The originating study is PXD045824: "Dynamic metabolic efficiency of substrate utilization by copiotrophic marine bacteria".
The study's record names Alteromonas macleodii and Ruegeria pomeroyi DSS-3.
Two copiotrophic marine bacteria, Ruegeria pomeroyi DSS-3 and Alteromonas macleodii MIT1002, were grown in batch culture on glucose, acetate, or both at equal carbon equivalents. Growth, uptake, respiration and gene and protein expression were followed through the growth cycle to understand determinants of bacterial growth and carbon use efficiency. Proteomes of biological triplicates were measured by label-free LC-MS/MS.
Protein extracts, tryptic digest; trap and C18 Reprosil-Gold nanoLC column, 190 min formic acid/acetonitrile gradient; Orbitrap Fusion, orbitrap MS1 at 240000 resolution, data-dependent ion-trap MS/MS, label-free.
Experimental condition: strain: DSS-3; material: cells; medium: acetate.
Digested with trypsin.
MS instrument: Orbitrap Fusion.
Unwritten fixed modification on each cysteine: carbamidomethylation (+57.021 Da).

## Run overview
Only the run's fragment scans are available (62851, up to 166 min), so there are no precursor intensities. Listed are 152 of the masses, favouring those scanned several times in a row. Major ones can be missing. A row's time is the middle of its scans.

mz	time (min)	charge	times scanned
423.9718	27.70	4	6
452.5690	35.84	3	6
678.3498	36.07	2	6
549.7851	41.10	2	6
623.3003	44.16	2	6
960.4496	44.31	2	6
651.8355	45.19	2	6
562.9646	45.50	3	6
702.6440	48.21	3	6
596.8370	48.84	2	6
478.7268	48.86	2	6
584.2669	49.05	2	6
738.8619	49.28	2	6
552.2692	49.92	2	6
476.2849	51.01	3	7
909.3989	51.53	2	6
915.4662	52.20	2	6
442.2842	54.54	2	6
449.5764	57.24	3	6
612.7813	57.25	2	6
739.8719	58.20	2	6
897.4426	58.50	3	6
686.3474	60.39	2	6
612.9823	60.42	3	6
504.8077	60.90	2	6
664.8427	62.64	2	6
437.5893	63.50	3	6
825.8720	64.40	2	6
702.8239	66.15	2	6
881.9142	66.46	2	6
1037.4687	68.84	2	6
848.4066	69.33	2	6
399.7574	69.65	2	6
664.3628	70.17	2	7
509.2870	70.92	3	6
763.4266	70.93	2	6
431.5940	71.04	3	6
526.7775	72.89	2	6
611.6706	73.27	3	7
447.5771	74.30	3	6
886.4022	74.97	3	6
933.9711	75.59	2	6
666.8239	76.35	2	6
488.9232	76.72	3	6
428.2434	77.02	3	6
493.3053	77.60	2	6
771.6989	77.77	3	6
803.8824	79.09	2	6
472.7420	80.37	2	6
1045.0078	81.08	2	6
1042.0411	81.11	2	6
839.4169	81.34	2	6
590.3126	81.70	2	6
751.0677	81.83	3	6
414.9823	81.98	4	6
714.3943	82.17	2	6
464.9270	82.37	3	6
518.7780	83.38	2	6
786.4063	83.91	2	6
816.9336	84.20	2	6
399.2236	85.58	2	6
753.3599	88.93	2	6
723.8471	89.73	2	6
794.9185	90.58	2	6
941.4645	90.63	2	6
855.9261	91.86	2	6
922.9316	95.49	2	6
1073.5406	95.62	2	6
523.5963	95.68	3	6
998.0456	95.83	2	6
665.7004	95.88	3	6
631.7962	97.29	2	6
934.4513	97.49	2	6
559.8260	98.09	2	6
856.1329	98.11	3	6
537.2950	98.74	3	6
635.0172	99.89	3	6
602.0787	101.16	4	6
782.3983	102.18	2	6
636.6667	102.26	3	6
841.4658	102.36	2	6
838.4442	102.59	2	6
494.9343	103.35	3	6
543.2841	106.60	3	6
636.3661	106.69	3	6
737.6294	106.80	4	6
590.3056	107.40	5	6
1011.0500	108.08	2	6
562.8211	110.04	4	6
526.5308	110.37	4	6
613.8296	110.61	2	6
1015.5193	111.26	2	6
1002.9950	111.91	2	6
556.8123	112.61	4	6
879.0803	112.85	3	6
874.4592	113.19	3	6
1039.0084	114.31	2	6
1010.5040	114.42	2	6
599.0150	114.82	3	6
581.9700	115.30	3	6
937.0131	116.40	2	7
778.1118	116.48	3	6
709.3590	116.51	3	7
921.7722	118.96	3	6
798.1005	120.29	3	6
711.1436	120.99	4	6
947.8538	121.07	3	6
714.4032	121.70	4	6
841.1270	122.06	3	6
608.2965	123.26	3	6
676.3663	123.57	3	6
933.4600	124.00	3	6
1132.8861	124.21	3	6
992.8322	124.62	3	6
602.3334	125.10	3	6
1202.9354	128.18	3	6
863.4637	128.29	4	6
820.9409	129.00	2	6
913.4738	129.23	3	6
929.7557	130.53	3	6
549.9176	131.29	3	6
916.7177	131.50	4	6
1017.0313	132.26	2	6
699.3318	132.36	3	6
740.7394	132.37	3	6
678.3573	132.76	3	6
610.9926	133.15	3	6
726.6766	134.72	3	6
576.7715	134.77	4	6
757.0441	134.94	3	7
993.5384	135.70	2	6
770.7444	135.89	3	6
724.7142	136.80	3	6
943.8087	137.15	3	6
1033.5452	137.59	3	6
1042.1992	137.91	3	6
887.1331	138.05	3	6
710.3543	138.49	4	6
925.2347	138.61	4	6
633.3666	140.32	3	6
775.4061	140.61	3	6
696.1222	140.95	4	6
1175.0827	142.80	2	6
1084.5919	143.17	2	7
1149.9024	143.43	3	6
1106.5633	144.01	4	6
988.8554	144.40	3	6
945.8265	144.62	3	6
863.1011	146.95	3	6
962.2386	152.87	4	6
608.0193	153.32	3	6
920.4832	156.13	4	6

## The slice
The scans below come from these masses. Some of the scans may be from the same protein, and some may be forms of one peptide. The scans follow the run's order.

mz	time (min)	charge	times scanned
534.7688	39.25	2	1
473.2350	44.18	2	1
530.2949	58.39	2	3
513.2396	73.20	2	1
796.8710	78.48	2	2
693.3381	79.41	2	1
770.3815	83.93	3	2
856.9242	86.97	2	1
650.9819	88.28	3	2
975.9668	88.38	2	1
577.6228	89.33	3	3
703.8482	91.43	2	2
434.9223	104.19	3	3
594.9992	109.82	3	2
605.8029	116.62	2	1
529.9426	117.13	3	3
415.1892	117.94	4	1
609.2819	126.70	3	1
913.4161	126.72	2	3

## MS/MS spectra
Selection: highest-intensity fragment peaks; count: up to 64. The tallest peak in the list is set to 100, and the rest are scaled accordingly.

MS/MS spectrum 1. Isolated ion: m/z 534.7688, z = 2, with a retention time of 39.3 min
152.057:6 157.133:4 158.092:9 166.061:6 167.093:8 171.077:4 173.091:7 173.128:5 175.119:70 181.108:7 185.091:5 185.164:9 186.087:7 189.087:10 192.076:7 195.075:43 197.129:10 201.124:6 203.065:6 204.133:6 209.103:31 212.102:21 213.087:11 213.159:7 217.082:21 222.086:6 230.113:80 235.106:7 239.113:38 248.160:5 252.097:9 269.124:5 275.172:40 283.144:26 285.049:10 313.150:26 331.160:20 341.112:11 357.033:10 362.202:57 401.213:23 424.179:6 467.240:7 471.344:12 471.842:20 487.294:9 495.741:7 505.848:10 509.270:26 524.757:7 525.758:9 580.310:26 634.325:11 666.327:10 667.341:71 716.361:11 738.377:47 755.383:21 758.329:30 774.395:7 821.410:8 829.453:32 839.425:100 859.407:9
Interpretation: TQTASAFSGAK (prob. 0.99)
Marked peaks:
152.057 6 unassigned
157.133 4 unassigned
158.092 9 unassigned
166.061 6 unassigned
167.093 8 unassigned
171.077 4 unassigned
173.091 7 internal TA
173.128 5 unassigned
175.119 70 unassigned
181.108 7 unassigned
185.091 5 unassigned
185.164 9 unassigned
186.087 7 unassigned
189.087 10 unassigned
192.076 7 unassigned
195.075 43 unassigned
197.129 10 unassigned
201.124 6 y2-NH3
203.065 6 unassigned
204.133 6 unassigned
209.103 31 unassigned
212.102 21 b2-H2O
213.087 11 b2-NH3
213.159 7 unassigned
217.082 21 unassigned
222.086 6 unassigned
230.113 80 b2
235.106 7 internal FS
239.113 38 unassigned
248.160 5 unassigned
252.097 9 unassigned
269.124 5 unassigned
275.172 40 y3
283.144 26 unassigned
285.049 10 unassigned
313.150 26 b3-H2O
331.160 20 b3
341.112 11 unassigned
357.033 10 unassigned
362.202 57 y4
401.213 23 unassigned
424.179 6 unassigned
467.240 7 unassigned
471.344 12 unassigned
471.842 20 unassigned
487.294 9 unassigned
495.741 7 unassigned
505.848 10 unassigned
509.270 26 y5
524.757 7 unassigned
525.758 9 unassigned
580.310 26 y6
634.325 11 unassigned
666.327 10 unassigned
667.341 71 y7
716.361 11 unassigned
738.377 47 y8
755.383 21 unassigned
758.329 30 unassigned
774.395 7 unassigned
821.410 8 y9-H2O
829.453 32 unassigned
839.425 100 y9
859.407 9 unassigned

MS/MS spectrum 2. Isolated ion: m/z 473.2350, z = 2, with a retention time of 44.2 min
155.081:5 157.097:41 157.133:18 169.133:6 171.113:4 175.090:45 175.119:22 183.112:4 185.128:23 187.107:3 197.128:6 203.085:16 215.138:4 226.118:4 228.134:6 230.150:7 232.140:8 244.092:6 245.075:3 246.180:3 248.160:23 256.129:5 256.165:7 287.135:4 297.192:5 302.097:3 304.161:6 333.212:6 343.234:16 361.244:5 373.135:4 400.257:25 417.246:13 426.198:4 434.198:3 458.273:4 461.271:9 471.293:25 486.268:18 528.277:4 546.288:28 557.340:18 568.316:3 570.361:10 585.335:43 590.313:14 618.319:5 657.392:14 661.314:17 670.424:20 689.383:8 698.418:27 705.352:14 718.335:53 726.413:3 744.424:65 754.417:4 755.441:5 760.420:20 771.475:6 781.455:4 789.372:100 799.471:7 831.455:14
Interpretation: GVAGDELER (prob. 0.99)
Marked peaks:
155.081 5 unassigned
157.097 41 b2
157.133 18 unassigned
169.133 6 unassigned
171.113 4 unassigned
175.090 45 unassigned
175.119 22 y1
183.112 4 unassigned
185.128 23 unassigned
187.107 3 unassigned
197.128 6 unassigned
203.085 16 unassigned
215.138 4 unassigned
226.118 4 unassigned
228.134 6 b3
230.150 7 unassigned
232.140 8 unassigned
244.092 6 internal AGD
245.075 3 unassigned
246.180 3 unassigned
248.160 23 unassigned
256.129 5 unassigned
256.165 7 unassigned
287.135 4 y2-NH3
297.192 5 unassigned
302.097 3 internal GDE
304.161 6 y2
333.212 6 unassigned
343.234 16 unassigned
361.244 5 unassigned
373.135 4 internal AGDE
400.257 25 unassigned
417.246 13 y3
426.198 4 unassigned
434.198 3 unassigned
458.273 4 unassigned
461.271 9 unassigned
471.293 25 unassigned
486.268 18 unassigned
528.277 4 y4-H2O
546.288 28 y4
557.340 18 unassigned
568.316 3 unassigned
570.361 10 unassigned
585.335 43 unassigned
590.313 14 unassigned
618.319 5 unassigned
657.392 14 unassigned
661.314 17 y5
670.424 20 unassigned
689.383 8 unassigned
698.418 27 unassigned
705.352 14 unassigned
718.335 53 y6
726.413 3 unassigned
744.424 65 unassigned
754.417 4 unassigned
755.441 5 unassigned
760.420 20 unassigned
771.475 6 unassigned
781.455 4 unassigned
789.372 100 y7
799.471 7 unassigned
831.455 14 unassigned
Probable second peptide in the scan: AMSSVAGPVK (2+, m/z 473.75): 203.085 is b2, 246.180 is y2, 343.234 is y3, 400.257 is y4, 471.293 is y5, 570.361 is y6, 657.392 is y7, 744.424 is y8

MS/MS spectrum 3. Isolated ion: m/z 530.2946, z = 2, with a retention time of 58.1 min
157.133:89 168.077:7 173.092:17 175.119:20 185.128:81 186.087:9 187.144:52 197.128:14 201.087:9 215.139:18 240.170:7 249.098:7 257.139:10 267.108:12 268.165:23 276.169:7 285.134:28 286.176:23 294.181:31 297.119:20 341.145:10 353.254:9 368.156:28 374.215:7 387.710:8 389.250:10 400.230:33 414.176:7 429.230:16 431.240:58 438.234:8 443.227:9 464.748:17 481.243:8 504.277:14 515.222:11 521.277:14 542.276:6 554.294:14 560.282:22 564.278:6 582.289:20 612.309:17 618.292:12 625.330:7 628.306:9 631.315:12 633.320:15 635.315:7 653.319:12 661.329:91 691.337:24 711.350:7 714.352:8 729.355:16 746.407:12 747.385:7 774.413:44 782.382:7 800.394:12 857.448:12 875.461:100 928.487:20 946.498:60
Interpretation: IATLTEHFK (prob. 0.99)
Marked peaks:
157.133 89 a2
168.077 7 unassigned
173.092 17 internal AT
175.119 20 unassigned
185.128 81 b2
186.087 9 unassigned
187.144 52 internal TL-CO
197.128 14 internal TL-H2O
201.087 9 unassigned
215.139 18 internal TL
240.170 7 unassigned
249.098 7 internal EH-H2O
257.139 10 internal HF-CO
267.108 12 internal EH
268.165 23 b3-H2O
276.169 7 y2-H2O
285.134 28 internal HF
286.176 23 b3
294.181 31 y2
297.119 20 unassigned
341.145 10 unassigned
353.254 9 unassigned
368.156 28 internal TEH
374.215 7 unassigned
387.710 8 y6²⁺
389.250 10 unassigned
400.230 33 unassigned
414.176 7 internal EHF
429.230 16 y7-H2O²⁺
431.240 58 y3
438.234 8 y7²⁺
443.227 9 unassigned
464.748 17 y8-H2O²⁺
481.243 8 internal LTEH
504.277 14 unassigned
515.222 11 internal TEHF
521.277 14 unassigned
542.276 6 y4-H2O
554.294 14 unassigned
560.282 22 y4
564.278 6 unassigned
582.289 20 unassigned
612.309 17 unassigned
618.292 12 unassigned
625.330 7 unassigned
628.306 9 unassigned
631.315 12 unassigned
633.320 15 unassigned
635.315 7 unassigned
653.319 12 unassigned
661.329 91 y5
691.337 24 unassigned
711.350 7 unassigned
714.352 8 unassigned
729.355 16 unassigned
746.407 12 unassigned
747.385 7 unassigned
774.413 44 y6
782.382 7 unassigned
800.394 12 unassigned
857.448 12 y7-H2O
875.461 100 y7
928.487 20 y8-H2O
946.498 60 y8

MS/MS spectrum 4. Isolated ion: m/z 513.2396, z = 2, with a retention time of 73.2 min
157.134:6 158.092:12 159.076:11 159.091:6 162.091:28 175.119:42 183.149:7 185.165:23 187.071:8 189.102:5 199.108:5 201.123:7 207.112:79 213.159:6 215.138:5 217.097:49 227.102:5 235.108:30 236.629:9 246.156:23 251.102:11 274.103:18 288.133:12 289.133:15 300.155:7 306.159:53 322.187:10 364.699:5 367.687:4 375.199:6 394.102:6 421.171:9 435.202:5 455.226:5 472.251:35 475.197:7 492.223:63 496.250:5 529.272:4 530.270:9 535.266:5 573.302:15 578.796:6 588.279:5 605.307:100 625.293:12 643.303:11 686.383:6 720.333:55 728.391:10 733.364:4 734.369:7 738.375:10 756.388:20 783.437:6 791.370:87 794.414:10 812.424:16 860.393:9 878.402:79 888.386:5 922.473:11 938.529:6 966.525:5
Interpretation: FSADLGEMR (prob. 0.99)
Marked peaks:
157.134 6 unassigned
158.092 12 y1-NH3
159.076 11 internal SA
159.091 6 unassigned
162.091 28 unassigned
175.119 42 y1
183.149 7 unassigned
185.165 23 unassigned
187.071 8 internal AD
189.102 5 unassigned
199.108 5 unassigned
201.123 7 unassigned
207.112 79 a2
213.159 6 unassigned
215.138 5 unassigned
217.097 49 b2-H2O
227.102 5 unassigned
235.108 30 b2
236.629 9 unassigned
246.156 23 unassigned
251.102 11 unassigned
274.103 18 internal SAD
288.133 12 b3-H2O
289.133 15 y2-NH3
300.155 7 internal ADL
306.159 53 y2
322.187 10 unassigned
364.699 5 unassigned
367.687 4 unassigned
375.199 6 unassigned
394.102 6 unassigned
421.171 9 b4
435.202 5 y3
455.226 5 unassigned
472.251 35 unassigned
475.197 7 y4-NH3
492.223 63 y4
496.250 5 unassigned
529.272 4 unassigned
530.270 9 unassigned
535.266 5 unassigned
573.302 15 unassigned
578.796 6 unassigned
588.279 5 y5-NH3
605.307 100 y5
625.293 12 unassigned
643.303 11 unassigned
686.383 6 unassigned
720.333 55 unassigned
728.391 10 unassigned
733.364 4 unassigned
734.369 7 unassigned
738.375 10 unassigned
756.388 20 unassigned
783.437 6 unassigned
791.370 87 y7
794.414 10 unassigned
812.424 16 unassigned
860.393 9 y8-H2O
878.402 79 y8
888.386 5 unassigned
922.473 11 unassigned
938.529 6 unassigned
966.525 5 unassigned

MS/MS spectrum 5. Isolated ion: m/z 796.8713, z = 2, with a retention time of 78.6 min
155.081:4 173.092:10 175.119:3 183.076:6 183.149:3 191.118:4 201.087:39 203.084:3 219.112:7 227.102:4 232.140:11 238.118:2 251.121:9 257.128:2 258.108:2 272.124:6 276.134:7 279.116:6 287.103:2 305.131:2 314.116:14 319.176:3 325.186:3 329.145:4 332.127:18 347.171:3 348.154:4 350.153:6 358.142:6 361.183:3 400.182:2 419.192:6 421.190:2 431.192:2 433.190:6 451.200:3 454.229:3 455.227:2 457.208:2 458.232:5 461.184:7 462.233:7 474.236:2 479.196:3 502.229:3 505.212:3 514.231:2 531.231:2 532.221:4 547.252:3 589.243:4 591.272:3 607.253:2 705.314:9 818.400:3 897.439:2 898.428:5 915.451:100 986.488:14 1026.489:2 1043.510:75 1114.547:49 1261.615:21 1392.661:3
Interpretation: EAMFAGAPINETEGR (prob. 0.99)
Marked peaks:
155.081 4 unassigned
173.092 10 a2
175.119 3 y1
183.076 6 b2-H2O
183.149 3 unassigned
191.118 4 internal FA-CO
201.087 39 b2
203.084 3 internal AM
219.112 7 internal FA
227.102 4 unassigned
232.140 11 y2
238.118 2 unassigned
251.121 9 internal MF-CO
257.128 2 unassigned
258.108 2 unassigned
272.124 6 unassigned
276.134 7 internal FAG
279.116 6 internal MF
287.103 2 unassigned
305.131 2 unassigned
314.116 14 b3-H2O
319.176 3 unassigned
325.186 3 internal PIN
329.145 4 unassigned
332.127 18 b3
347.171 3 internal FAGA
348.154 4 unassigned
350.153 6 internal AMF
358.142 6 unassigned
361.183 3 y3
400.182 2 unassigned
419.192 6 unassigned
421.190 2 internal AMFA
431.192 2 unassigned
433.190 6 unassigned
451.200 3 a4
454.229 3 internal PINE
455.227 2 unassigned
457.208 2 unassigned
458.232 5 y8²⁺
461.184 7 b4-H2O
462.233 7 y4
474.236 2 unassigned
479.196 3 b4
502.229 3 unassigned
505.212 3 unassigned
514.231 2 unassigned
531.231 2 unassigned
532.221 4 b5-H2O
547.252 3 unassigned
589.243 4 b6-H2O
591.272 3 y5
607.253 2 b6
705.314 9 y6
818.400 3 y7
897.439 2 y8-H2O
898.428 5 y8-NH3
915.451 100 y8
986.488 14 y9
1026.489 2 y10-NH3
1043.510 75 y10
1114.547 49 y11
1261.615 21 y12
1392.661 3 y13

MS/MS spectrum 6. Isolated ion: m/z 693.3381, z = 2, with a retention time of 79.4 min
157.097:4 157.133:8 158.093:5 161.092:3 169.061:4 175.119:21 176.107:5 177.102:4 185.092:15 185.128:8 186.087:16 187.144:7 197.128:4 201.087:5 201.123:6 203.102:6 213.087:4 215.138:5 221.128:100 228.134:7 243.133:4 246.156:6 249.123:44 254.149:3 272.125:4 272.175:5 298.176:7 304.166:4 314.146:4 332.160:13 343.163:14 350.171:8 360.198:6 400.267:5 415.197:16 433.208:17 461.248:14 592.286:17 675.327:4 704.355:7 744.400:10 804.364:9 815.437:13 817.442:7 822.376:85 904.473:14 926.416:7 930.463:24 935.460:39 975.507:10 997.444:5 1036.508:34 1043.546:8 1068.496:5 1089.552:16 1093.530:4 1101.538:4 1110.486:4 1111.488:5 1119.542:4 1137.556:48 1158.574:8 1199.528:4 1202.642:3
Interpretation: TFTTIETMTNAR (prob. 0.99)
Marked peaks:
157.097 4 unassigned
157.133 8 unassigned
158.093 5 y1-NH3
161.092 3 unassigned
169.061 4 unassigned
175.119 21 y1
176.107 5 unassigned
177.102 4 unassigned
185.092 15 internal TT-H2O
185.128 8 unassigned
186.087 16 internal NA
187.144 7 internal TI-CO
197.128 4 internal TI-H2O
201.087 5 unassigned
201.123 6 unassigned
203.102 6 internal TT
213.087 4 unassigned
215.138 5 internal TI
221.128 100 a2
228.134 7 unassigned
243.133 4 internal IE
246.156 6 y2
249.123 44 b2
254.149 3 unassigned
272.125 4 unassigned
272.175 5 unassigned
298.176 7 unassigned
304.166 4 unassigned
314.146 4 unassigned
332.160 13 b3-H2O
343.163 14 unassigned
350.171 8 b3
360.198 6 y3
400.267 5 unassigned
415.197 16 unassigned
433.208 17 b4-H2O
461.248 14 y4
592.286 17 y5
675.327 4 unassigned
704.355 7 unassigned
744.400 10 unassigned
804.364 9 y7-H2O
815.437 13 unassigned
817.442 7 unassigned
822.376 85 y7
904.473 14 unassigned
926.416 7 unassigned
930.463 24 unassigned
935.460 39 y8
975.507 10 unassigned
997.444 5 unassigned
1036.508 34 y9
1043.546 8 unassigned
1068.496 5 unassigned
1089.552 16 unassigned
1093.530 4 unassigned
1101.538 4 unassigned
1110.486 4 unassigned
1111.488 5 unassigned
1119.542 4 y10-H2O
1137.556 48 y10
1158.574 8 unassigned
1199.528 4 unassigned
1202.642 3 unassigned

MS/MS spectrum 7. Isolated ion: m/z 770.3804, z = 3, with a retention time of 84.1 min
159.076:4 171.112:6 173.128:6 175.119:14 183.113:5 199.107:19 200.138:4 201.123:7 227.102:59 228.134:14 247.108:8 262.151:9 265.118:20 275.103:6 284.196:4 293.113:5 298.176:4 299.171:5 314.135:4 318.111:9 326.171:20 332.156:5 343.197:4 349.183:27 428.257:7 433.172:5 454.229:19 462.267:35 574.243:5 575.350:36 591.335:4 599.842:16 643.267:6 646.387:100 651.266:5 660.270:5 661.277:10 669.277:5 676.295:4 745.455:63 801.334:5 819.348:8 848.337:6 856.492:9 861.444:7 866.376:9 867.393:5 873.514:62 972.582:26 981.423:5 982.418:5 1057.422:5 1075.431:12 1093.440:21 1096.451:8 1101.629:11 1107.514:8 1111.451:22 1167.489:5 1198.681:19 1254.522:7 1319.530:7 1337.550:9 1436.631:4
Interpretation: EYGTKDGDTGSPEVQVAILSSR (prob. 0.99)
Marked peaks:
159.076 4 internal GT
171.112 6 unassigned
173.128 6 internal LS-CO
175.119 14 y1
183.113 5 internal LS-H2O
199.107 19 internal PE-CO
200.138 4 internal VQ-CO
201.123 7 internal LS
227.102 59 internal PE
228.134 14 internal VQ
247.108 8 unassigned
262.151 9 y2
265.118 20 a2
275.103 6 b2-H2O
284.196 4 unassigned
293.113 5 b2
298.176 4 unassigned
299.171 5 internal QVA
314.135 4 internal SPE
318.111 9 unassigned
326.171 20 internal PEV
332.156 5 y3-NH3
343.197 4 unassigned
349.183 27 y3
428.257 7 y8-H2O²⁺
433.172 5 b4-H2O
454.229 19 internal PEVQ
462.267 35 y4
574.243 5 unassigned
575.350 36 y5
591.335 4 y11-NH3²⁺
599.842 16 y11²⁺
643.267 6 unassigned
646.387 100 y6
651.266 5 unassigned
660.270 5 b13-H2O²⁺
661.277 10 unassigned
669.277 5 b13²⁺
676.295 4 b6-H2O
745.455 63 y7
801.334 5 unassigned
819.348 8 unassigned
848.337 6 b8-H2O
856.492 9 y8-NH3
861.444 7 unassigned
866.376 9 unassigned
867.393 5 unassigned
873.514 62 y8
972.582 26 y9
981.423 5 unassigned
982.418 5 unassigned
1057.422 5 unassigned
1075.431 12 unassigned
1093.440 21 b11-H2O
1096.451 8 unassigned
1101.629 11 y10
1107.514 8 unassigned
1111.451 22 b11
1167.489 5 unassigned
1198.681 19 y11
1254.522 7 unassigned
1319.530 7 b13-H2O
1337.550 9 b13
1436.631 4 unassigned
Probable second peptide in the scan: LGLSADDSFEDNVR (2+, m/z 769.36): 171.112 is b2, 284.196 is b3, 981.423 is y8, 1096.451 is y9, 1167.489 is y10, 1254.522 is y11

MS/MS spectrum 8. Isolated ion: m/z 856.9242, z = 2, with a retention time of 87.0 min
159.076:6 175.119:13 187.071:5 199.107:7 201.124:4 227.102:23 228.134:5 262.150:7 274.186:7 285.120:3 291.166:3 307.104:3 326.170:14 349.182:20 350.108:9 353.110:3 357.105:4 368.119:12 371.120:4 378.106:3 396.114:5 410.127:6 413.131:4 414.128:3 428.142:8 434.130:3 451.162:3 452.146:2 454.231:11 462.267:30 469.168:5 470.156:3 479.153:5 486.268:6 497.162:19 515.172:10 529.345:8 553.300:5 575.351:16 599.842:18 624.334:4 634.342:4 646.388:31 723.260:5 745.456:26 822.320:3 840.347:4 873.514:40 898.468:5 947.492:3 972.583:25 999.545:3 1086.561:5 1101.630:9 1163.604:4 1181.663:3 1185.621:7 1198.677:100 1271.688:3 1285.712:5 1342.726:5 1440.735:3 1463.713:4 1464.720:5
Interpretation: D(-h2o)GDTGSPEVQVAILSSR (prob. 0.40); DGD(-h2o)TGSPEVQVAILSSR (prob. 0.40); DGDT(-h2o)GSPEVQVAILSSR (prob. 0.10)
The fragments leave the site open.
Marked peaks, taking the likeliest candidate:
159.076 6 internal TG
175.119 13 y1
187.071 5 unassigned
199.107 7 internal PE-CO
201.124 4 internal LS
227.102 23 internal PE
228.134 5 internal VQ
262.150 7 y2
274.186 7 unassigned
285.120 3 unassigned
291.166 3 unassigned
307.104 3 unassigned
326.170 14 internal PEV
349.182 20 y3
350.108 9 unassigned
353.110 3 b4-H2O
357.105 4 unassigned
368.119 12 unassigned
371.120 4 b4
378.106 3 unassigned
396.114 5 unassigned
410.127 6 b5-H2O
413.131 4 unassigned
414.128 3 unassigned
428.142 8 b5
434.130 3 unassigned
451.162 3 unassigned
452.146 2 unassigned
454.231 11 internal PEVQ
462.267 30 y4
469.168 5 unassigned
470.156 3 unassigned
479.153 5 unassigned
486.268 6 unassigned
497.162 19 b6-H2O
515.172 10 b6
529.345 8 unassigned
553.300 5 internal PEVQV
575.351 16 y5
599.842 18 y11²⁺
624.334 4 internal PEVQVA
634.342 4 unassigned
646.388 31 y6
723.260 5 b8-H2O
745.456 26 y7
822.320 3 b9-H2O
840.347 4 unassigned
873.514 40 y8
898.468 5 unassigned
947.492 3 unassigned
972.583 25 y9
999.545 3 unassigned
1086.561 5 unassigned
1101.630 9 y10
1163.604 4 unassigned
1181.663 3 y11-NH3
1185.621 7 unassigned
1198.677 100 y11
1271.688 3 unassigned
1285.712 5 y12
1342.726 5 y13
1440.735 3 unassigned
1463.713 4 unassigned
1464.720 5 unassigned

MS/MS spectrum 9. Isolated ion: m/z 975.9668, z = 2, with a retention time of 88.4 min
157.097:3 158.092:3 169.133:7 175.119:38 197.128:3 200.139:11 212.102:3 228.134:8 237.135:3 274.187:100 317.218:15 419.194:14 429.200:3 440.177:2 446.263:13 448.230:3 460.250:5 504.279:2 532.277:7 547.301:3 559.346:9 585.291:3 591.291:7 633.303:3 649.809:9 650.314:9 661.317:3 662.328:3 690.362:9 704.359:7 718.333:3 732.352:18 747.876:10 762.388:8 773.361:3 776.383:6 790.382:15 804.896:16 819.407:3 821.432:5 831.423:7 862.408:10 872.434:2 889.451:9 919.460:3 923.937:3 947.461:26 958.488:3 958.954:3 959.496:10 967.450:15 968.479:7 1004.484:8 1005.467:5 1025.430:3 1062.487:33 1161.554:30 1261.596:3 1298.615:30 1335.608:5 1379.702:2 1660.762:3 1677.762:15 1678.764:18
Interpretation: NLDGGPVHVDGAEVMADVR (prob. 0.99)
Marked peaks:
157.097 3 unassigned
158.092 3 y1-NH3
169.133 7 internal PV-CO
175.119 38 y1
197.128 3 internal PV
200.139 11 a2
212.102 3 internal GGP
228.134 8 b2
237.135 3 internal VH
274.187 100 y2
317.218 15 unassigned
419.194 14 unassigned
429.200 3 unassigned
440.177 2 b5-NH3
446.263 13 unassigned
448.230 3 unassigned
460.250 5 y4
504.279 2 unassigned
532.277 7 unassigned
547.301 3 unassigned
559.346 9 unassigned
585.291 3 unassigned
591.291 7 y5
633.303 3 unassigned
649.809 9 y12²⁺
650.314 9 y12²⁺ 13C
661.317 3 unassigned
662.328 3 unassigned
690.362 9 y6
704.359 7 unassigned
718.333 3 unassigned
732.352 18 unassigned
747.876 10 y14²⁺
762.388 8 a8
773.361 3 b8-NH3
776.383 6 y15²⁺
790.382 15 b8
804.896 16 y16²⁺
819.407 3 y7
821.432 5 unassigned
831.423 7 unassigned
862.408 10 y17²⁺
872.434 2 b9-NH3
889.451 9 b9
919.460 3 unassigned
923.937 3 unassigned
947.461 26 y9
958.488 3 unassigned
958.954 3 unassigned
959.496 10 unassigned
967.450 15 precursor-NH3²⁺
968.479 7 unassigned
1004.484 8 b10
1005.467 5 unassigned
1025.430 3 unassigned
1062.487 33 y10
1161.554 30 y11
1261.596 3 b13
1298.615 30 y12
1335.608 5 unassigned
1379.702 2 unassigned
1660.762 3 unassigned
1677.762 15 b17
1678.764 18 b17 13C

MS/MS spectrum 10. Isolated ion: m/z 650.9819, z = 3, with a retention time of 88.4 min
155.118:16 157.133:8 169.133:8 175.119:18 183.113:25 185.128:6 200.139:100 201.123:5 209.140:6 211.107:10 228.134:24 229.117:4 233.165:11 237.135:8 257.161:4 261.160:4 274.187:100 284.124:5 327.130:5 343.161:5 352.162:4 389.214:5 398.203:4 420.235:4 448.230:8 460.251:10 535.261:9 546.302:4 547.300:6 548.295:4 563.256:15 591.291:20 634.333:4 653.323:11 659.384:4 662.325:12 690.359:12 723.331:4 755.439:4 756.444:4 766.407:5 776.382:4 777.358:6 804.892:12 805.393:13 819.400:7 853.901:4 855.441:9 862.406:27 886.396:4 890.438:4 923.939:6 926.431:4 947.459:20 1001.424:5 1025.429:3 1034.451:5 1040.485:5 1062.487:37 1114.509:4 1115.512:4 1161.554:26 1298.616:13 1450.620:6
Same neutral mass as scan 9, in a different charge state and at about the same time. Recurring here: scan 9's y7, y9, y10, y11, y12, y15²⁺, y16²⁺ and y17²⁺.
Interpretation: NLDGGPVHVDGAEVMADVR (prob. 0.99)
Marked peaks:
155.118 16 unassigned
157.133 8 unassigned
169.133 8 unassigned
175.119 18 y1
183.113 25 unassigned
185.128 6 unassigned
200.139 100 a2
201.123 5 internal LD-CO
209.140 6 internal VH-CO
211.107 10 b2-NH3
228.134 24 b2
229.117 4 internal LD
233.165 11 unassigned
237.135 8 internal VH
257.161 4 y2-NH3
261.160 4 unassigned
274.187 100 y2
284.124 5 unassigned
327.130 5 internal DGGP
343.161 5 b3
352.162 4 internal HVD
389.214 5 y3
398.203 4 unassigned
420.235 4 unassigned
448.230 8 unassigned
460.251 10 y4
535.261 9 unassigned
546.302 4 unassigned
547.300 6 unassigned
548.295 4 unassigned
563.256 15 unassigned
591.291 20 y5
634.333 4 unassigned
653.323 11 b7
659.384 4 unassigned
662.325 12 unassigned
690.359 12 y6
723.331 4 unassigned
755.439 4 unassigned
756.444 4 unassigned
766.407 5 unassigned
776.382 4 y15²⁺
777.358 6 unassigned
804.892 12 y16²⁺
805.393 13 y16²⁺ 13C
819.400 7 y7
853.901 4 unassigned
855.441 9 unassigned
862.406 27 y17²⁺
886.396 4 unassigned
890.438 4 y8
923.939 6 unassigned
926.431 4 unassigned
947.459 20 y9
1001.424 5 unassigned
1025.429 3 unassigned
1034.451 5 unassigned
1040.485 5 unassigned
1062.487 37 y10
1114.509 4 unassigned
1115.512 4 b12-NH3
1161.554 26 y11
1298.616 13 y12
1450.620 6 unassigned

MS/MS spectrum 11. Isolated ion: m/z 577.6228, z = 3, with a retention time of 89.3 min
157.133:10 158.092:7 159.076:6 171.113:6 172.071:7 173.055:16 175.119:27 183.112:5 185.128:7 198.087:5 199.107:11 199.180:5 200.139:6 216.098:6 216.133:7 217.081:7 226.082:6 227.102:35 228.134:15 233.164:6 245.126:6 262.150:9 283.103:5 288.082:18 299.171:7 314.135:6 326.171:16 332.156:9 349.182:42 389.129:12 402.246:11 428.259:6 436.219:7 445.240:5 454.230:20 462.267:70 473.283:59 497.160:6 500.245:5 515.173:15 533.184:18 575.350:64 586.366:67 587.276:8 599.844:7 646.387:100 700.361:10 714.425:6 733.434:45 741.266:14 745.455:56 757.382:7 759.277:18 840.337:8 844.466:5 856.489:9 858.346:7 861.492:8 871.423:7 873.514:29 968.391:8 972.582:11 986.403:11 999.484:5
Against scan 7, the neutral mass is about 578.27 Da lighter. Recurring here: that scan's y3, y4, y5, y6, y7, y8, y9 and y11²⁺. Shifted by that mass: that scan's b11 to 533.184 (b6 here), b13 to 759.277 (b8 here).
Interpretation: DGDTGSPEVQVAILSSR (prob. 0.99)
Marked peaks:
157.133 10 internal AI-CO
158.092 7 y1-NH3
159.076 6 internal TG
171.113 6 internal VA
172.071 7 unassigned
173.055 16 b2
175.119 27 y1
183.112 5 unassigned
185.128 7 internal AI
198.087 5 unassigned
199.107 11 internal PE-CO
199.180 5 unassigned
200.139 6 internal VQ-CO
216.098 6 unassigned
216.133 7 unassigned
217.081 7 internal DT
226.082 6 unassigned
227.102 35 internal PE
228.134 15 internal VQ
233.164 6 unassigned
245.126 6 y2-NH3
262.150 9 y2
283.103 5 unassigned
288.082 18 b3
299.171 7 internal QVA
314.135 6 internal SPE
326.171 16 internal PEV
332.156 9 y3-NH3
349.182 42 y3
389.129 12 b4
402.246 11 unassigned
428.259 6 y8-H2O²⁺
436.219 7 unassigned
445.240 5 y4-NH3
454.230 20 internal PEVQ
462.267 70 y4
473.283 59 unassigned
497.160 6 unassigned
500.245 5 unassigned
515.173 15 b6-H2O
533.184 18 b6
575.350 64 y5
586.366 67 unassigned
587.276 8 unassigned
599.844 7 y11²⁺
646.387 100 y6
700.361 10 unassigned
714.425 6 unassigned
733.434 45 unassigned
741.266 14 b8-H2O
745.455 56 y7
757.382 7 unassigned
759.277 18 b8
840.337 8 b9-H2O
844.466 5 unassigned
856.489 9 y8-NH3
858.346 7 b9
861.492 8 unassigned
871.423 7 unassigned
873.514 29 y8
968.391 8 b10-H2O
972.582 11 y9
986.403 11 b10
999.484 5 unassigned
Probable second peptide in the scan: GASKGEGLGNQFLANIR (3+, m/z 577.98): 216.098 is b3, 402.246 is y3, 473.283 is y4, 586.366 is y5, 587.276 is b7, 700.361 is b8, 733.434 is y6, 757.382 is b9, 861.492 is y7, 871.423 is b10, 999.484 is b11

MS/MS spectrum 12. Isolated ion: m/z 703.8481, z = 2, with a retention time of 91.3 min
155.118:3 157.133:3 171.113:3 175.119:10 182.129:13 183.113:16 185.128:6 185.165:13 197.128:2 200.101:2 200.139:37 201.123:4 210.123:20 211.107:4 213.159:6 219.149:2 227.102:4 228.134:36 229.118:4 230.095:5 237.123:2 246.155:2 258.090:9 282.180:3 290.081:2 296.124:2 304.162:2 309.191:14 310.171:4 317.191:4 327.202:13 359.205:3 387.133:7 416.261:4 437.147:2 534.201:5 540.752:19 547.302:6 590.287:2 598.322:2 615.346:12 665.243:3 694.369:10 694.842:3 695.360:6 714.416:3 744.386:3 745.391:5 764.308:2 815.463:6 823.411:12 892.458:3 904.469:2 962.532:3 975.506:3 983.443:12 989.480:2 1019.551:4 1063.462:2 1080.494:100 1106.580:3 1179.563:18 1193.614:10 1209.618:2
Interpretation: QVVPCEFMVAAR (prob. 0.99)
Marked peaks:
155.118 3 unassigned
157.133 3 unassigned
171.113 3 internal VA
175.119 10 y1
182.129 13 unassigned
183.113 16 unassigned
185.128 6 unassigned
185.165 13 unassigned
197.128 2 internal VP
200.101 2 unassigned
200.139 37 a2
201.123 4 unassigned
210.123 20 b2-H2O
211.107 4 b2-NH3
213.159 6 unassigned
219.149 2 unassigned
227.102 4 unassigned
228.134 36 b2
229.118 4 unassigned
230.095 5 internal PC-CO
237.123 2 unassigned
246.155 2 y2
258.090 9 internal PC
282.180 3 unassigned
290.081 2 internal CE
296.124 2 unassigned
304.162 2 unassigned
309.191 14 b3-H2O
310.171 4 unassigned
317.191 4 y3
327.202 13 b3
359.205 3 unassigned
387.133 7 internal PCE
416.261 4 y4
437.147 2 internal CEF
534.201 5 internal PCEF
540.752 19 y9²⁺
547.302 6 y5
590.287 2 y10²⁺
598.322 2 unassigned
615.346 12 unassigned
665.243 3 internal PCEFM
694.369 10 y6
694.842 3 precursor-H2O²⁺
695.360 6 unassigned
714.416 3 unassigned
744.386 3 unassigned
745.391 5 unassigned
764.308 2 internal PCEFMV
815.463 6 unassigned
823.411 12 y7
892.458 3 unassigned
904.469 2 unassigned
962.532 3 unassigned
975.506 3 unassigned
983.443 12 y8
989.480 2 unassigned
1019.551 4 unassigned
1063.462 2 y9-NH3
1080.494 100 y9
1106.580 3 unassigned
1179.563 18 y10
1193.614 10 unassigned
1209.618 2 unassigned
Probable second peptide in the scan: LVSSGFTVPLTER (2+, m/z 703.39): 213.159 is b2, 304.162 is y2, 615.346 is y5, 714.416 is y6, 815.463 is y7, 962.532 is y8, 1019.551 is y9, 1106.580 is y10, 1193.614 is y11

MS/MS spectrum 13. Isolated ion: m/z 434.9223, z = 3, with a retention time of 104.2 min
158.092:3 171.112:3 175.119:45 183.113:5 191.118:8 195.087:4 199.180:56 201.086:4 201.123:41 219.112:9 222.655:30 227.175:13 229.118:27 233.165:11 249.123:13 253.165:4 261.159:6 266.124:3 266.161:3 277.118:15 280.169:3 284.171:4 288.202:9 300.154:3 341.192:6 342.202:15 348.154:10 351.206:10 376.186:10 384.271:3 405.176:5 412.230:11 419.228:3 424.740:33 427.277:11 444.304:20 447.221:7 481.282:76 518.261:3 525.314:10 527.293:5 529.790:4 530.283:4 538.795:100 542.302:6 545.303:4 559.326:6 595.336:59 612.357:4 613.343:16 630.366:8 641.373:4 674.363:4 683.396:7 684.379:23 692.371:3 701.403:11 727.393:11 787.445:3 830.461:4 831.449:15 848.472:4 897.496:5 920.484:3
Interpretation: ILDLFAADLRR (prob. 0.99)
Marked peaks:
158.092 3 y1-NH3
171.112 3 unassigned
175.119 45 y1
183.113 5 unassigned
191.118 8 internal FA-CO
195.087 4 unassigned
199.180 56 a2
201.086 4 unassigned
201.123 41 internal LD-CO
219.112 9 internal FA
222.655 30 y3²⁺
227.175 13 b2
229.118 27 internal LD
233.165 11 internal LF-CO
249.123 13 unassigned
253.165 4 unassigned
261.159 6 internal LF
266.124 3 unassigned
266.161 3 unassigned
277.118 15 unassigned
280.169 3 y4²⁺
284.171 4 unassigned
288.202 9 unassigned
300.154 3 internal ADL
341.192 6 unassigned
342.202 15 b3
348.154 10 unassigned
351.206 10 y6²⁺
376.186 10 internal DLF
384.271 3 unassigned
405.176 5 internal FAAD
412.230 11 unassigned
419.228 3 unassigned
424.740 33 y7²⁺
427.277 11 y3-NH3
444.304 20 y3
447.221 7 internal DLFA
481.282 76 y8²⁺
518.261 3 unassigned
525.314 10 unassigned
527.293 5 unassigned
529.790 4 y9-H2O²⁺
530.283 4 y9-NH3²⁺
538.795 100 y9²⁺
542.302 6 y4-NH3
545.303 4 unassigned
559.326 6 y4
595.336 59 y10²⁺
612.357 4 y5-H2O
613.343 16 y5-NH3
630.366 8 y5
641.373 4 unassigned
674.363 4 unassigned
683.396 7 y6-H2O
684.379 23 y6-NH3
692.371 3 unassigned
701.403 11 y6
727.393 11 unassigned
787.445 3 unassigned
830.461 4 y7-H2O
831.449 15 y7-NH3
848.472 4 y7
897.496 5 unassigned
920.484 3 unassigned

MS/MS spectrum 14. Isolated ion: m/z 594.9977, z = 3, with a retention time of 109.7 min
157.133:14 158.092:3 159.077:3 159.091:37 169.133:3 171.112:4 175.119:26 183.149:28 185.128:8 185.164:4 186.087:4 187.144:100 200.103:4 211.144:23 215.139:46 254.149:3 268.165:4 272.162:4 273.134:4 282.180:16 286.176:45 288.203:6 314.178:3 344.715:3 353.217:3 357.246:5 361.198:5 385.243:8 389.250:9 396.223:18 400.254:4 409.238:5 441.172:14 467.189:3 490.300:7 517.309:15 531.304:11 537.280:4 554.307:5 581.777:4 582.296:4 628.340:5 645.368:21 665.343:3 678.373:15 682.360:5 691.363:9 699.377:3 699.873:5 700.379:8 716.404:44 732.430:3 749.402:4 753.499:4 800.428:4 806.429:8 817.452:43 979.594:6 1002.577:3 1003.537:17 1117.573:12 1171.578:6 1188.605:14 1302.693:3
Interpretation: TIAVPLANWTAQQTLR (prob. 0.99)
Marked peaks:
157.133 14 internal IA-CO
158.092 3 y1-NH3
159.077 3 unassigned
159.091 37 W immonium
169.133 3 unassigned
171.112 4 internal AV
175.119 26 y1
183.149 28 internal PL-CO
185.128 8 internal IA
185.164 4 unassigned
186.087 4 internal AN
187.144 100 a2
200.103 4 internal AQ
211.144 23 internal PL
215.139 46 b2
254.149 3 unassigned
268.165 4 b3-H2O
272.162 4 unassigned
273.134 4 unassigned
282.180 16 internal PLA
286.176 45 b3
288.203 6 y2
314.178 3 y5-H2O²⁺
344.715 3 unassigned
353.217 3 unassigned
357.246 5 a4
361.198 5 unassigned
385.243 8 b4
389.250 9 y3
396.223 18 internal PLAN
400.254 4 unassigned
409.238 5 unassigned
441.172 14 unassigned
467.189 3 unassigned
490.300 7 unassigned
517.309 15 y4
531.304 11 unassigned
537.280 4 unassigned
554.307 5 unassigned
581.777 4 unassigned
582.296 4 unassigned
628.340 5 y5-NH3
645.368 21 y5
665.343 3 unassigned
678.373 15 unassigned
682.360 5 unassigned
691.363 9 y12-NH3²⁺
699.377 3 y6-NH3
699.873 5 y12²⁺
700.379 8 unassigned
716.404 44 y6
732.430 3 unassigned
749.402 4 unassigned
753.499 4 unassigned
800.428 4 y7-NH3
806.429 8 unassigned
817.452 43 y7
979.594 6 unassigned
1002.577 3 unassigned
1003.537 17 y8
1117.573 12 y9
1171.578 6 y10-NH3
1188.605 14 y10
1302.693 3 unassigned

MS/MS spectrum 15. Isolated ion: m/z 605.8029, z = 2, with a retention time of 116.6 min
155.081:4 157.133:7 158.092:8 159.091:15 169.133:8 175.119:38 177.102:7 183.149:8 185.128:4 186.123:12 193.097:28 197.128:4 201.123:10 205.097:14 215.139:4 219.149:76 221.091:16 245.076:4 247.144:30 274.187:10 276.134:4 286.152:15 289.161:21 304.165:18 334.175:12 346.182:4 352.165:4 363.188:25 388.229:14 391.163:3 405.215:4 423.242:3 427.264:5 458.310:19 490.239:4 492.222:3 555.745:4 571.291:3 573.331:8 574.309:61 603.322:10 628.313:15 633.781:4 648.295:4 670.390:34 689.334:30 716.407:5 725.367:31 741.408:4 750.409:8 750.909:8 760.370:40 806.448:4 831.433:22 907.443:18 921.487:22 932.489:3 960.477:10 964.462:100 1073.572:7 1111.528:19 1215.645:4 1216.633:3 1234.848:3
Interpretation: VFGFADWVGGR (prob. 0.99)
Marked peaks:
155.081 4 unassigned
157.133 7 unassigned
158.092 8 y1-NH3
159.091 15 W immonium
169.133 8 unassigned
175.119 38 y1
177.102 7 internal FG-CO
183.149 8 unassigned
185.128 4 unassigned
186.123 12 unassigned
193.097 28 unassigned
197.128 4 unassigned
201.123 10 unassigned
205.097 14 internal FG
215.139 4 unassigned
219.149 76 a2
221.091 16 unassigned
245.076 4 unassigned
247.144 30 b2
274.187 10 unassigned
276.134 4 internal GFA
286.152 15 b3-H2O
289.161 21 y3
304.165 18 b3
334.175 12 unassigned
346.182 4 unassigned
352.165 4 internal FGF
363.188 25 unassigned
388.229 14 y4
391.163 3 internal GFAD
405.215 4 unassigned
423.242 3 unassigned
427.264 5 unassigned
458.310 19 unassigned
490.239 4 unassigned
492.222 3 unassigned
555.745 4 unassigned
571.291 3 unassigned
573.331 8 unassigned
574.309 61 y5
603.322 10 unassigned
628.313 15 unassigned
633.781 4 unassigned
648.295 4 unassigned
670.390 34 unassigned
689.334 30 y6
716.407 5 unassigned
725.367 31 unassigned
741.408 4 unassigned
750.409 8 unassigned
750.909 8 unassigned
760.370 40 y7
806.448 4 unassigned
831.433 22 unassigned
907.443 18 y8
921.487 22 unassigned
932.489 3 unassigned
960.477 10 unassigned
964.462 100 y9
1073.572 7 unassigned
1111.528 19 y10
1215.645 4 unassigned
1216.633 3 unassigned
1234.848 3 unassigned
Probable second peptide in the scan: RFGELLDELAAGKVPVPGPQNGR (4+, m/z 605.83): 346.182 is y3, 490.239 is b4, 571.291 is y5, 603.322 is b5, 628.313 is y6, 716.407 is b6, 725.367 is y7, 831.433 is b7, 921.487 is y9, 960.477 is b8

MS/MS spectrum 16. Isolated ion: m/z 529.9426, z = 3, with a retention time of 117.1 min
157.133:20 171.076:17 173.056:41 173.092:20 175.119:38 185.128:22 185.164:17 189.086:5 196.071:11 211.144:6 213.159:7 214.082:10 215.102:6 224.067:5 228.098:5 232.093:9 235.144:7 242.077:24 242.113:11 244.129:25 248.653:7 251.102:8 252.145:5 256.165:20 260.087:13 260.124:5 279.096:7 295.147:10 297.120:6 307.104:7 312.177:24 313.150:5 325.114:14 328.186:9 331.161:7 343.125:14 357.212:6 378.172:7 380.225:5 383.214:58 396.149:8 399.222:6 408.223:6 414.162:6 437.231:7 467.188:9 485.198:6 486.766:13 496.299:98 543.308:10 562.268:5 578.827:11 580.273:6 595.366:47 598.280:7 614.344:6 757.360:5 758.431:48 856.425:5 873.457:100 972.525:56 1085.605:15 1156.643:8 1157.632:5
Interpretation: DGSTAALVDYVLAHR (prob. 0.99)
Marked peaks:
157.133 20 internal AL-CO
171.076 17 internal ST-H2O
173.056 41 b2
173.092 20 internal TA
175.119 38 y1
185.128 22 internal AL
185.164 17 internal LV-CO
189.086 5 internal ST
196.071 11 unassigned
211.144 6 unassigned
213.159 7 internal LV
214.082 10 unassigned
215.102 6 internal VD
224.067 5 unassigned
228.098 5 unassigned
232.093 9 a3
235.144 7 unassigned
242.077 24 b3-H2O
242.113 11 internal STA-H2O
244.129 25 internal TAA
248.653 7 y4²⁺
251.102 8 internal DY-CO
252.145 5 unassigned
256.165 20 internal AAL
260.087 13 b3
260.124 5 internal STA
279.096 7 internal DY
295.147 10 unassigned
297.120 6 unassigned
307.104 7 unassigned
312.177 24 y2
313.150 5 unassigned
325.114 14 unassigned
328.186 9 internal LVD
331.161 7 internal STAA
343.125 14 b4-H2O
357.212 6 internal TAAL
378.172 7 unassigned
380.225 5 unassigned
383.214 58 y3
396.149 8 unassigned
399.222 6 internal ALVD
408.223 6 unassigned
414.162 6 b5-H2O
437.231 7 y7²⁺
467.188 9 unassigned
485.198 6 b6-H2O
486.766 13 y8²⁺
496.299 98 y4
543.308 10 y9²⁺
562.268 5 unassigned
578.827 11 y10²⁺
580.273 6 unassigned
595.366 47 y5
598.280 7 b7-H2O
614.344 6 y11²⁺
757.360 5 unassigned
758.431 48 y6
856.425 5 y7-NH3
873.457 100 y7
972.525 56 y8
1085.605 15 y9
1156.643 8 y10
1157.632 5 unassigned

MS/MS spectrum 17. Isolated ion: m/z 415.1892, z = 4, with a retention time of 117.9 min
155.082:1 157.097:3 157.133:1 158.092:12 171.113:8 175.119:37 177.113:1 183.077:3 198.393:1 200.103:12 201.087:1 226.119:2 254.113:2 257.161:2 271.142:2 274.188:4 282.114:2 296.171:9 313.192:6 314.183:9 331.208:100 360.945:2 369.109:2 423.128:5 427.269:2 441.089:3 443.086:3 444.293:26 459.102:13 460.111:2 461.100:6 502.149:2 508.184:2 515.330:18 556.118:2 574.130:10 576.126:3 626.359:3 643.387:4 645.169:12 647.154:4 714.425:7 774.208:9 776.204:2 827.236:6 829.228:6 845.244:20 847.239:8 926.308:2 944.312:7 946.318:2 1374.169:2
Interpretation: none found

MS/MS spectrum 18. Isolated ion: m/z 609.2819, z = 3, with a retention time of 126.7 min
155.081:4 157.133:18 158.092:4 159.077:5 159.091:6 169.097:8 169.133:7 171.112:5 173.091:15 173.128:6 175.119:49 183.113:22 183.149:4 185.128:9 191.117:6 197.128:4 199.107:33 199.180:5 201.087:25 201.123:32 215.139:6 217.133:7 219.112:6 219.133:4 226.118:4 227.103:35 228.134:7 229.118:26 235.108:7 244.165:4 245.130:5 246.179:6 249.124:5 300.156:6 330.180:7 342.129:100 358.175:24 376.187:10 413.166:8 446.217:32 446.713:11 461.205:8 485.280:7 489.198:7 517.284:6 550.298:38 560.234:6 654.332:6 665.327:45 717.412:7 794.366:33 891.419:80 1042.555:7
Interpretation: EVFAPEDFPEDFLDR (prob. 0.99)
Marked peaks:
155.081 4 unassigned
157.133 18 unassigned
158.092 4 y1-NH3
159.077 5 unassigned
159.091 6 unassigned
169.097 8 internal AP
169.133 7 unassigned
171.112 5 unassigned
173.091 15 unassigned
173.128 6 unassigned
175.119 49 y1
183.113 22 unassigned
183.149 4 unassigned
185.128 9 unassigned
191.117 6 internal FA-CO
197.128 4 unassigned
199.107 33 internal PE-CO
199.180 5 unassigned
201.087 25 unassigned
201.123 32 a2
215.139 6 unassigned
217.133 7 internal FP-CO
219.112 6 internal FA
219.133 4 unassigned
226.118 4 unassigned
227.103 35 internal PE
228.134 7 unassigned
229.118 26 b2
235.108 7 unassigned
244.165 4 unassigned
245.130 5 internal FP
246.179 6 unassigned
249.124 5 unassigned
300.156 6 unassigned
330.180 7 unassigned
342.129 100 internal PED
358.175 24 b3-H2O
376.187 10 b3
413.166 8 internal APED
446.217 32 y7²⁺
446.713 11 unassigned
461.205 8 unassigned
485.280 7 unassigned
489.198 7 internal PEDF
517.284 6 unassigned
550.298 38 y4
560.234 6 unassigned
654.332 6 unassigned
665.327 45 y5
717.412 7 unassigned
794.366 33 y6
891.419 80 y7
1042.555 7 unassigned

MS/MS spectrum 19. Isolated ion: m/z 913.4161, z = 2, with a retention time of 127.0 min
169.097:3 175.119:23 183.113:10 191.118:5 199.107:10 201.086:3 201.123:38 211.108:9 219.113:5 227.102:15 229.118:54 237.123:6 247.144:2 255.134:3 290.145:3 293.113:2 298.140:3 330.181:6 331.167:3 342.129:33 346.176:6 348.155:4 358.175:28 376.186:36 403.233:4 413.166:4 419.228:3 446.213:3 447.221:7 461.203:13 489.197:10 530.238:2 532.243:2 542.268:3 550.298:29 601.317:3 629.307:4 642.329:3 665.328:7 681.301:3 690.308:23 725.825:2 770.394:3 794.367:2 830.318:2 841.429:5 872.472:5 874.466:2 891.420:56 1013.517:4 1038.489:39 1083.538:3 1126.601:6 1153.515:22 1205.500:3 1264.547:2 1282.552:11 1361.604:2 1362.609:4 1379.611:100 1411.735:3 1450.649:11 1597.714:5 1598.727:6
Same neutral mass as scan 18, at another charge and at about the same time. Recurring here: scan 18's b2, b3, y1, y4, y5, y6, y7 and y7²⁺.
Interpretation: EVFAPEDFPEDFLDR (prob. 0.99)
Marked peaks:
169.097 3 internal AP
175.119 23 y1
183.113 10 unassigned
191.118 5 internal FA-CO
199.107 10 internal PE-CO
201.086 3 unassigned
201.123 38 a2
211.108 9 b2-H2O
219.113 5 internal FA
227.102 15 internal PE
229.118 54 b2
237.123 6 unassigned
247.144 2 internal VF
255.134 3 unassigned
290.145 3 y2
293.113 2 unassigned
298.140 3 internal APE
330.181 6 unassigned
331.167 3 unassigned
342.129 33 internal PED
346.176 6 unassigned
348.155 4 unassigned
358.175 28 b3-H2O
376.186 36 b3
403.233 4 y3
413.166 4 internal APED
419.228 3 a4
446.213 3 y7²⁺
447.221 7 b4
461.203 13 unassigned
489.197 10 internal PEDF
530.238 2 unassigned
532.243 2 unassigned
542.268 3 unassigned
550.298 29 y4
601.317 3 unassigned
629.307 4 unassigned
642.329 3 unassigned
665.328 7 y5
681.301 3 y11-H2O²⁺
690.308 23 y11²⁺
725.825 2 y12²⁺
770.394 3 unassigned
794.367 2 y6
830.318 2 unassigned
841.429 5 unassigned
872.472 5 unassigned
874.466 2 unassigned
891.420 56 y7
1013.517 4 unassigned
1038.489 39 y8
1083.538 3 unassigned
1126.601 6 unassigned
1153.515 22 y9
1205.500 3 unassigned
1264.547 2 y10-H2O
1282.552 11 y10
1361.604 2 y11-H2O
1362.609 4 unassigned
1379.611 100 y11
1411.735 3 unassigned
1450.649 11 y12
1597.714 5 y13
1598.727 6 y13 13C

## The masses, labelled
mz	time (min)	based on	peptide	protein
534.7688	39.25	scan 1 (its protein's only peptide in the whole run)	TQTASAFSGAK	NUDIX domain protein (Q5LND2) (rests on one peptide)
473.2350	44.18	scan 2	GVAGDELER	pgi
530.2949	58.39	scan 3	IATLTEHFK	rpsO
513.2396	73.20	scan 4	FSADLGEMR	pgi
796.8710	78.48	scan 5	EAMFAGAPINETEGR	pgi
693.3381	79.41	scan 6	TFTTIETMTNAR	pgi
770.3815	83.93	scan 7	EYGTKDGDTGSPEVQVAILSSR	rpsO
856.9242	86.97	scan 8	D(-h2o)GDTGSPEVQVAILSSR (site uncertain)	rpsO
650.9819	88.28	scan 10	NLDGGPVHVDGAEVMADVR	pgi
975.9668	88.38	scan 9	NLDGGPVHVDGAEVMADVR	pgi
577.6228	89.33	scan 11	DGDTGSPEVQVAILSSR	rpsO
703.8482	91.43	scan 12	QVVPCEFMVAAR	pgi
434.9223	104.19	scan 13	ILDLFAADLRR	pgi
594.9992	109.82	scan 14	TIAVPLANWTAQQTLR	Esterase, putative (Q5LVG9)
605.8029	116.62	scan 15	VFGFADWVGGR	pgi
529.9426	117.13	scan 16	DGSTAALVDYVLAHR	pgi
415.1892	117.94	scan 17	unknown	-
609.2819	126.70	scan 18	EVFAPEDFPEDFLDR	Esterase, putative (Q5LVG9)
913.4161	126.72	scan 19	EVFAPEDFPEDFLDR	Esterase, putative (Q5LVG9)

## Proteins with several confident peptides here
- Scans 2, 4, 5, 6, 9, 10, 12, 13, 15 and 16: 9 peptides of Glucose-6-phosphate isomerase (pgi, Q5LRS9). These scans cover residues 17-27, 31-39, 69-83, 92-110, 197-208, 245-255, 382-393, 434-442 and 520-534 of its 539 residues.
- Scans 3, 7, 8 and 11: 3 peptides of Small ribosomal subunit protein uS15 (rpsO, Q5LLT1). These scans cover residues 14-44 of its 89 residues.
- Scans 14, 18 and 19: 2 peptides of Esterase, putative (SPO0733, Q5LVG9). These scans cover residues 191-221 of its 325 residues.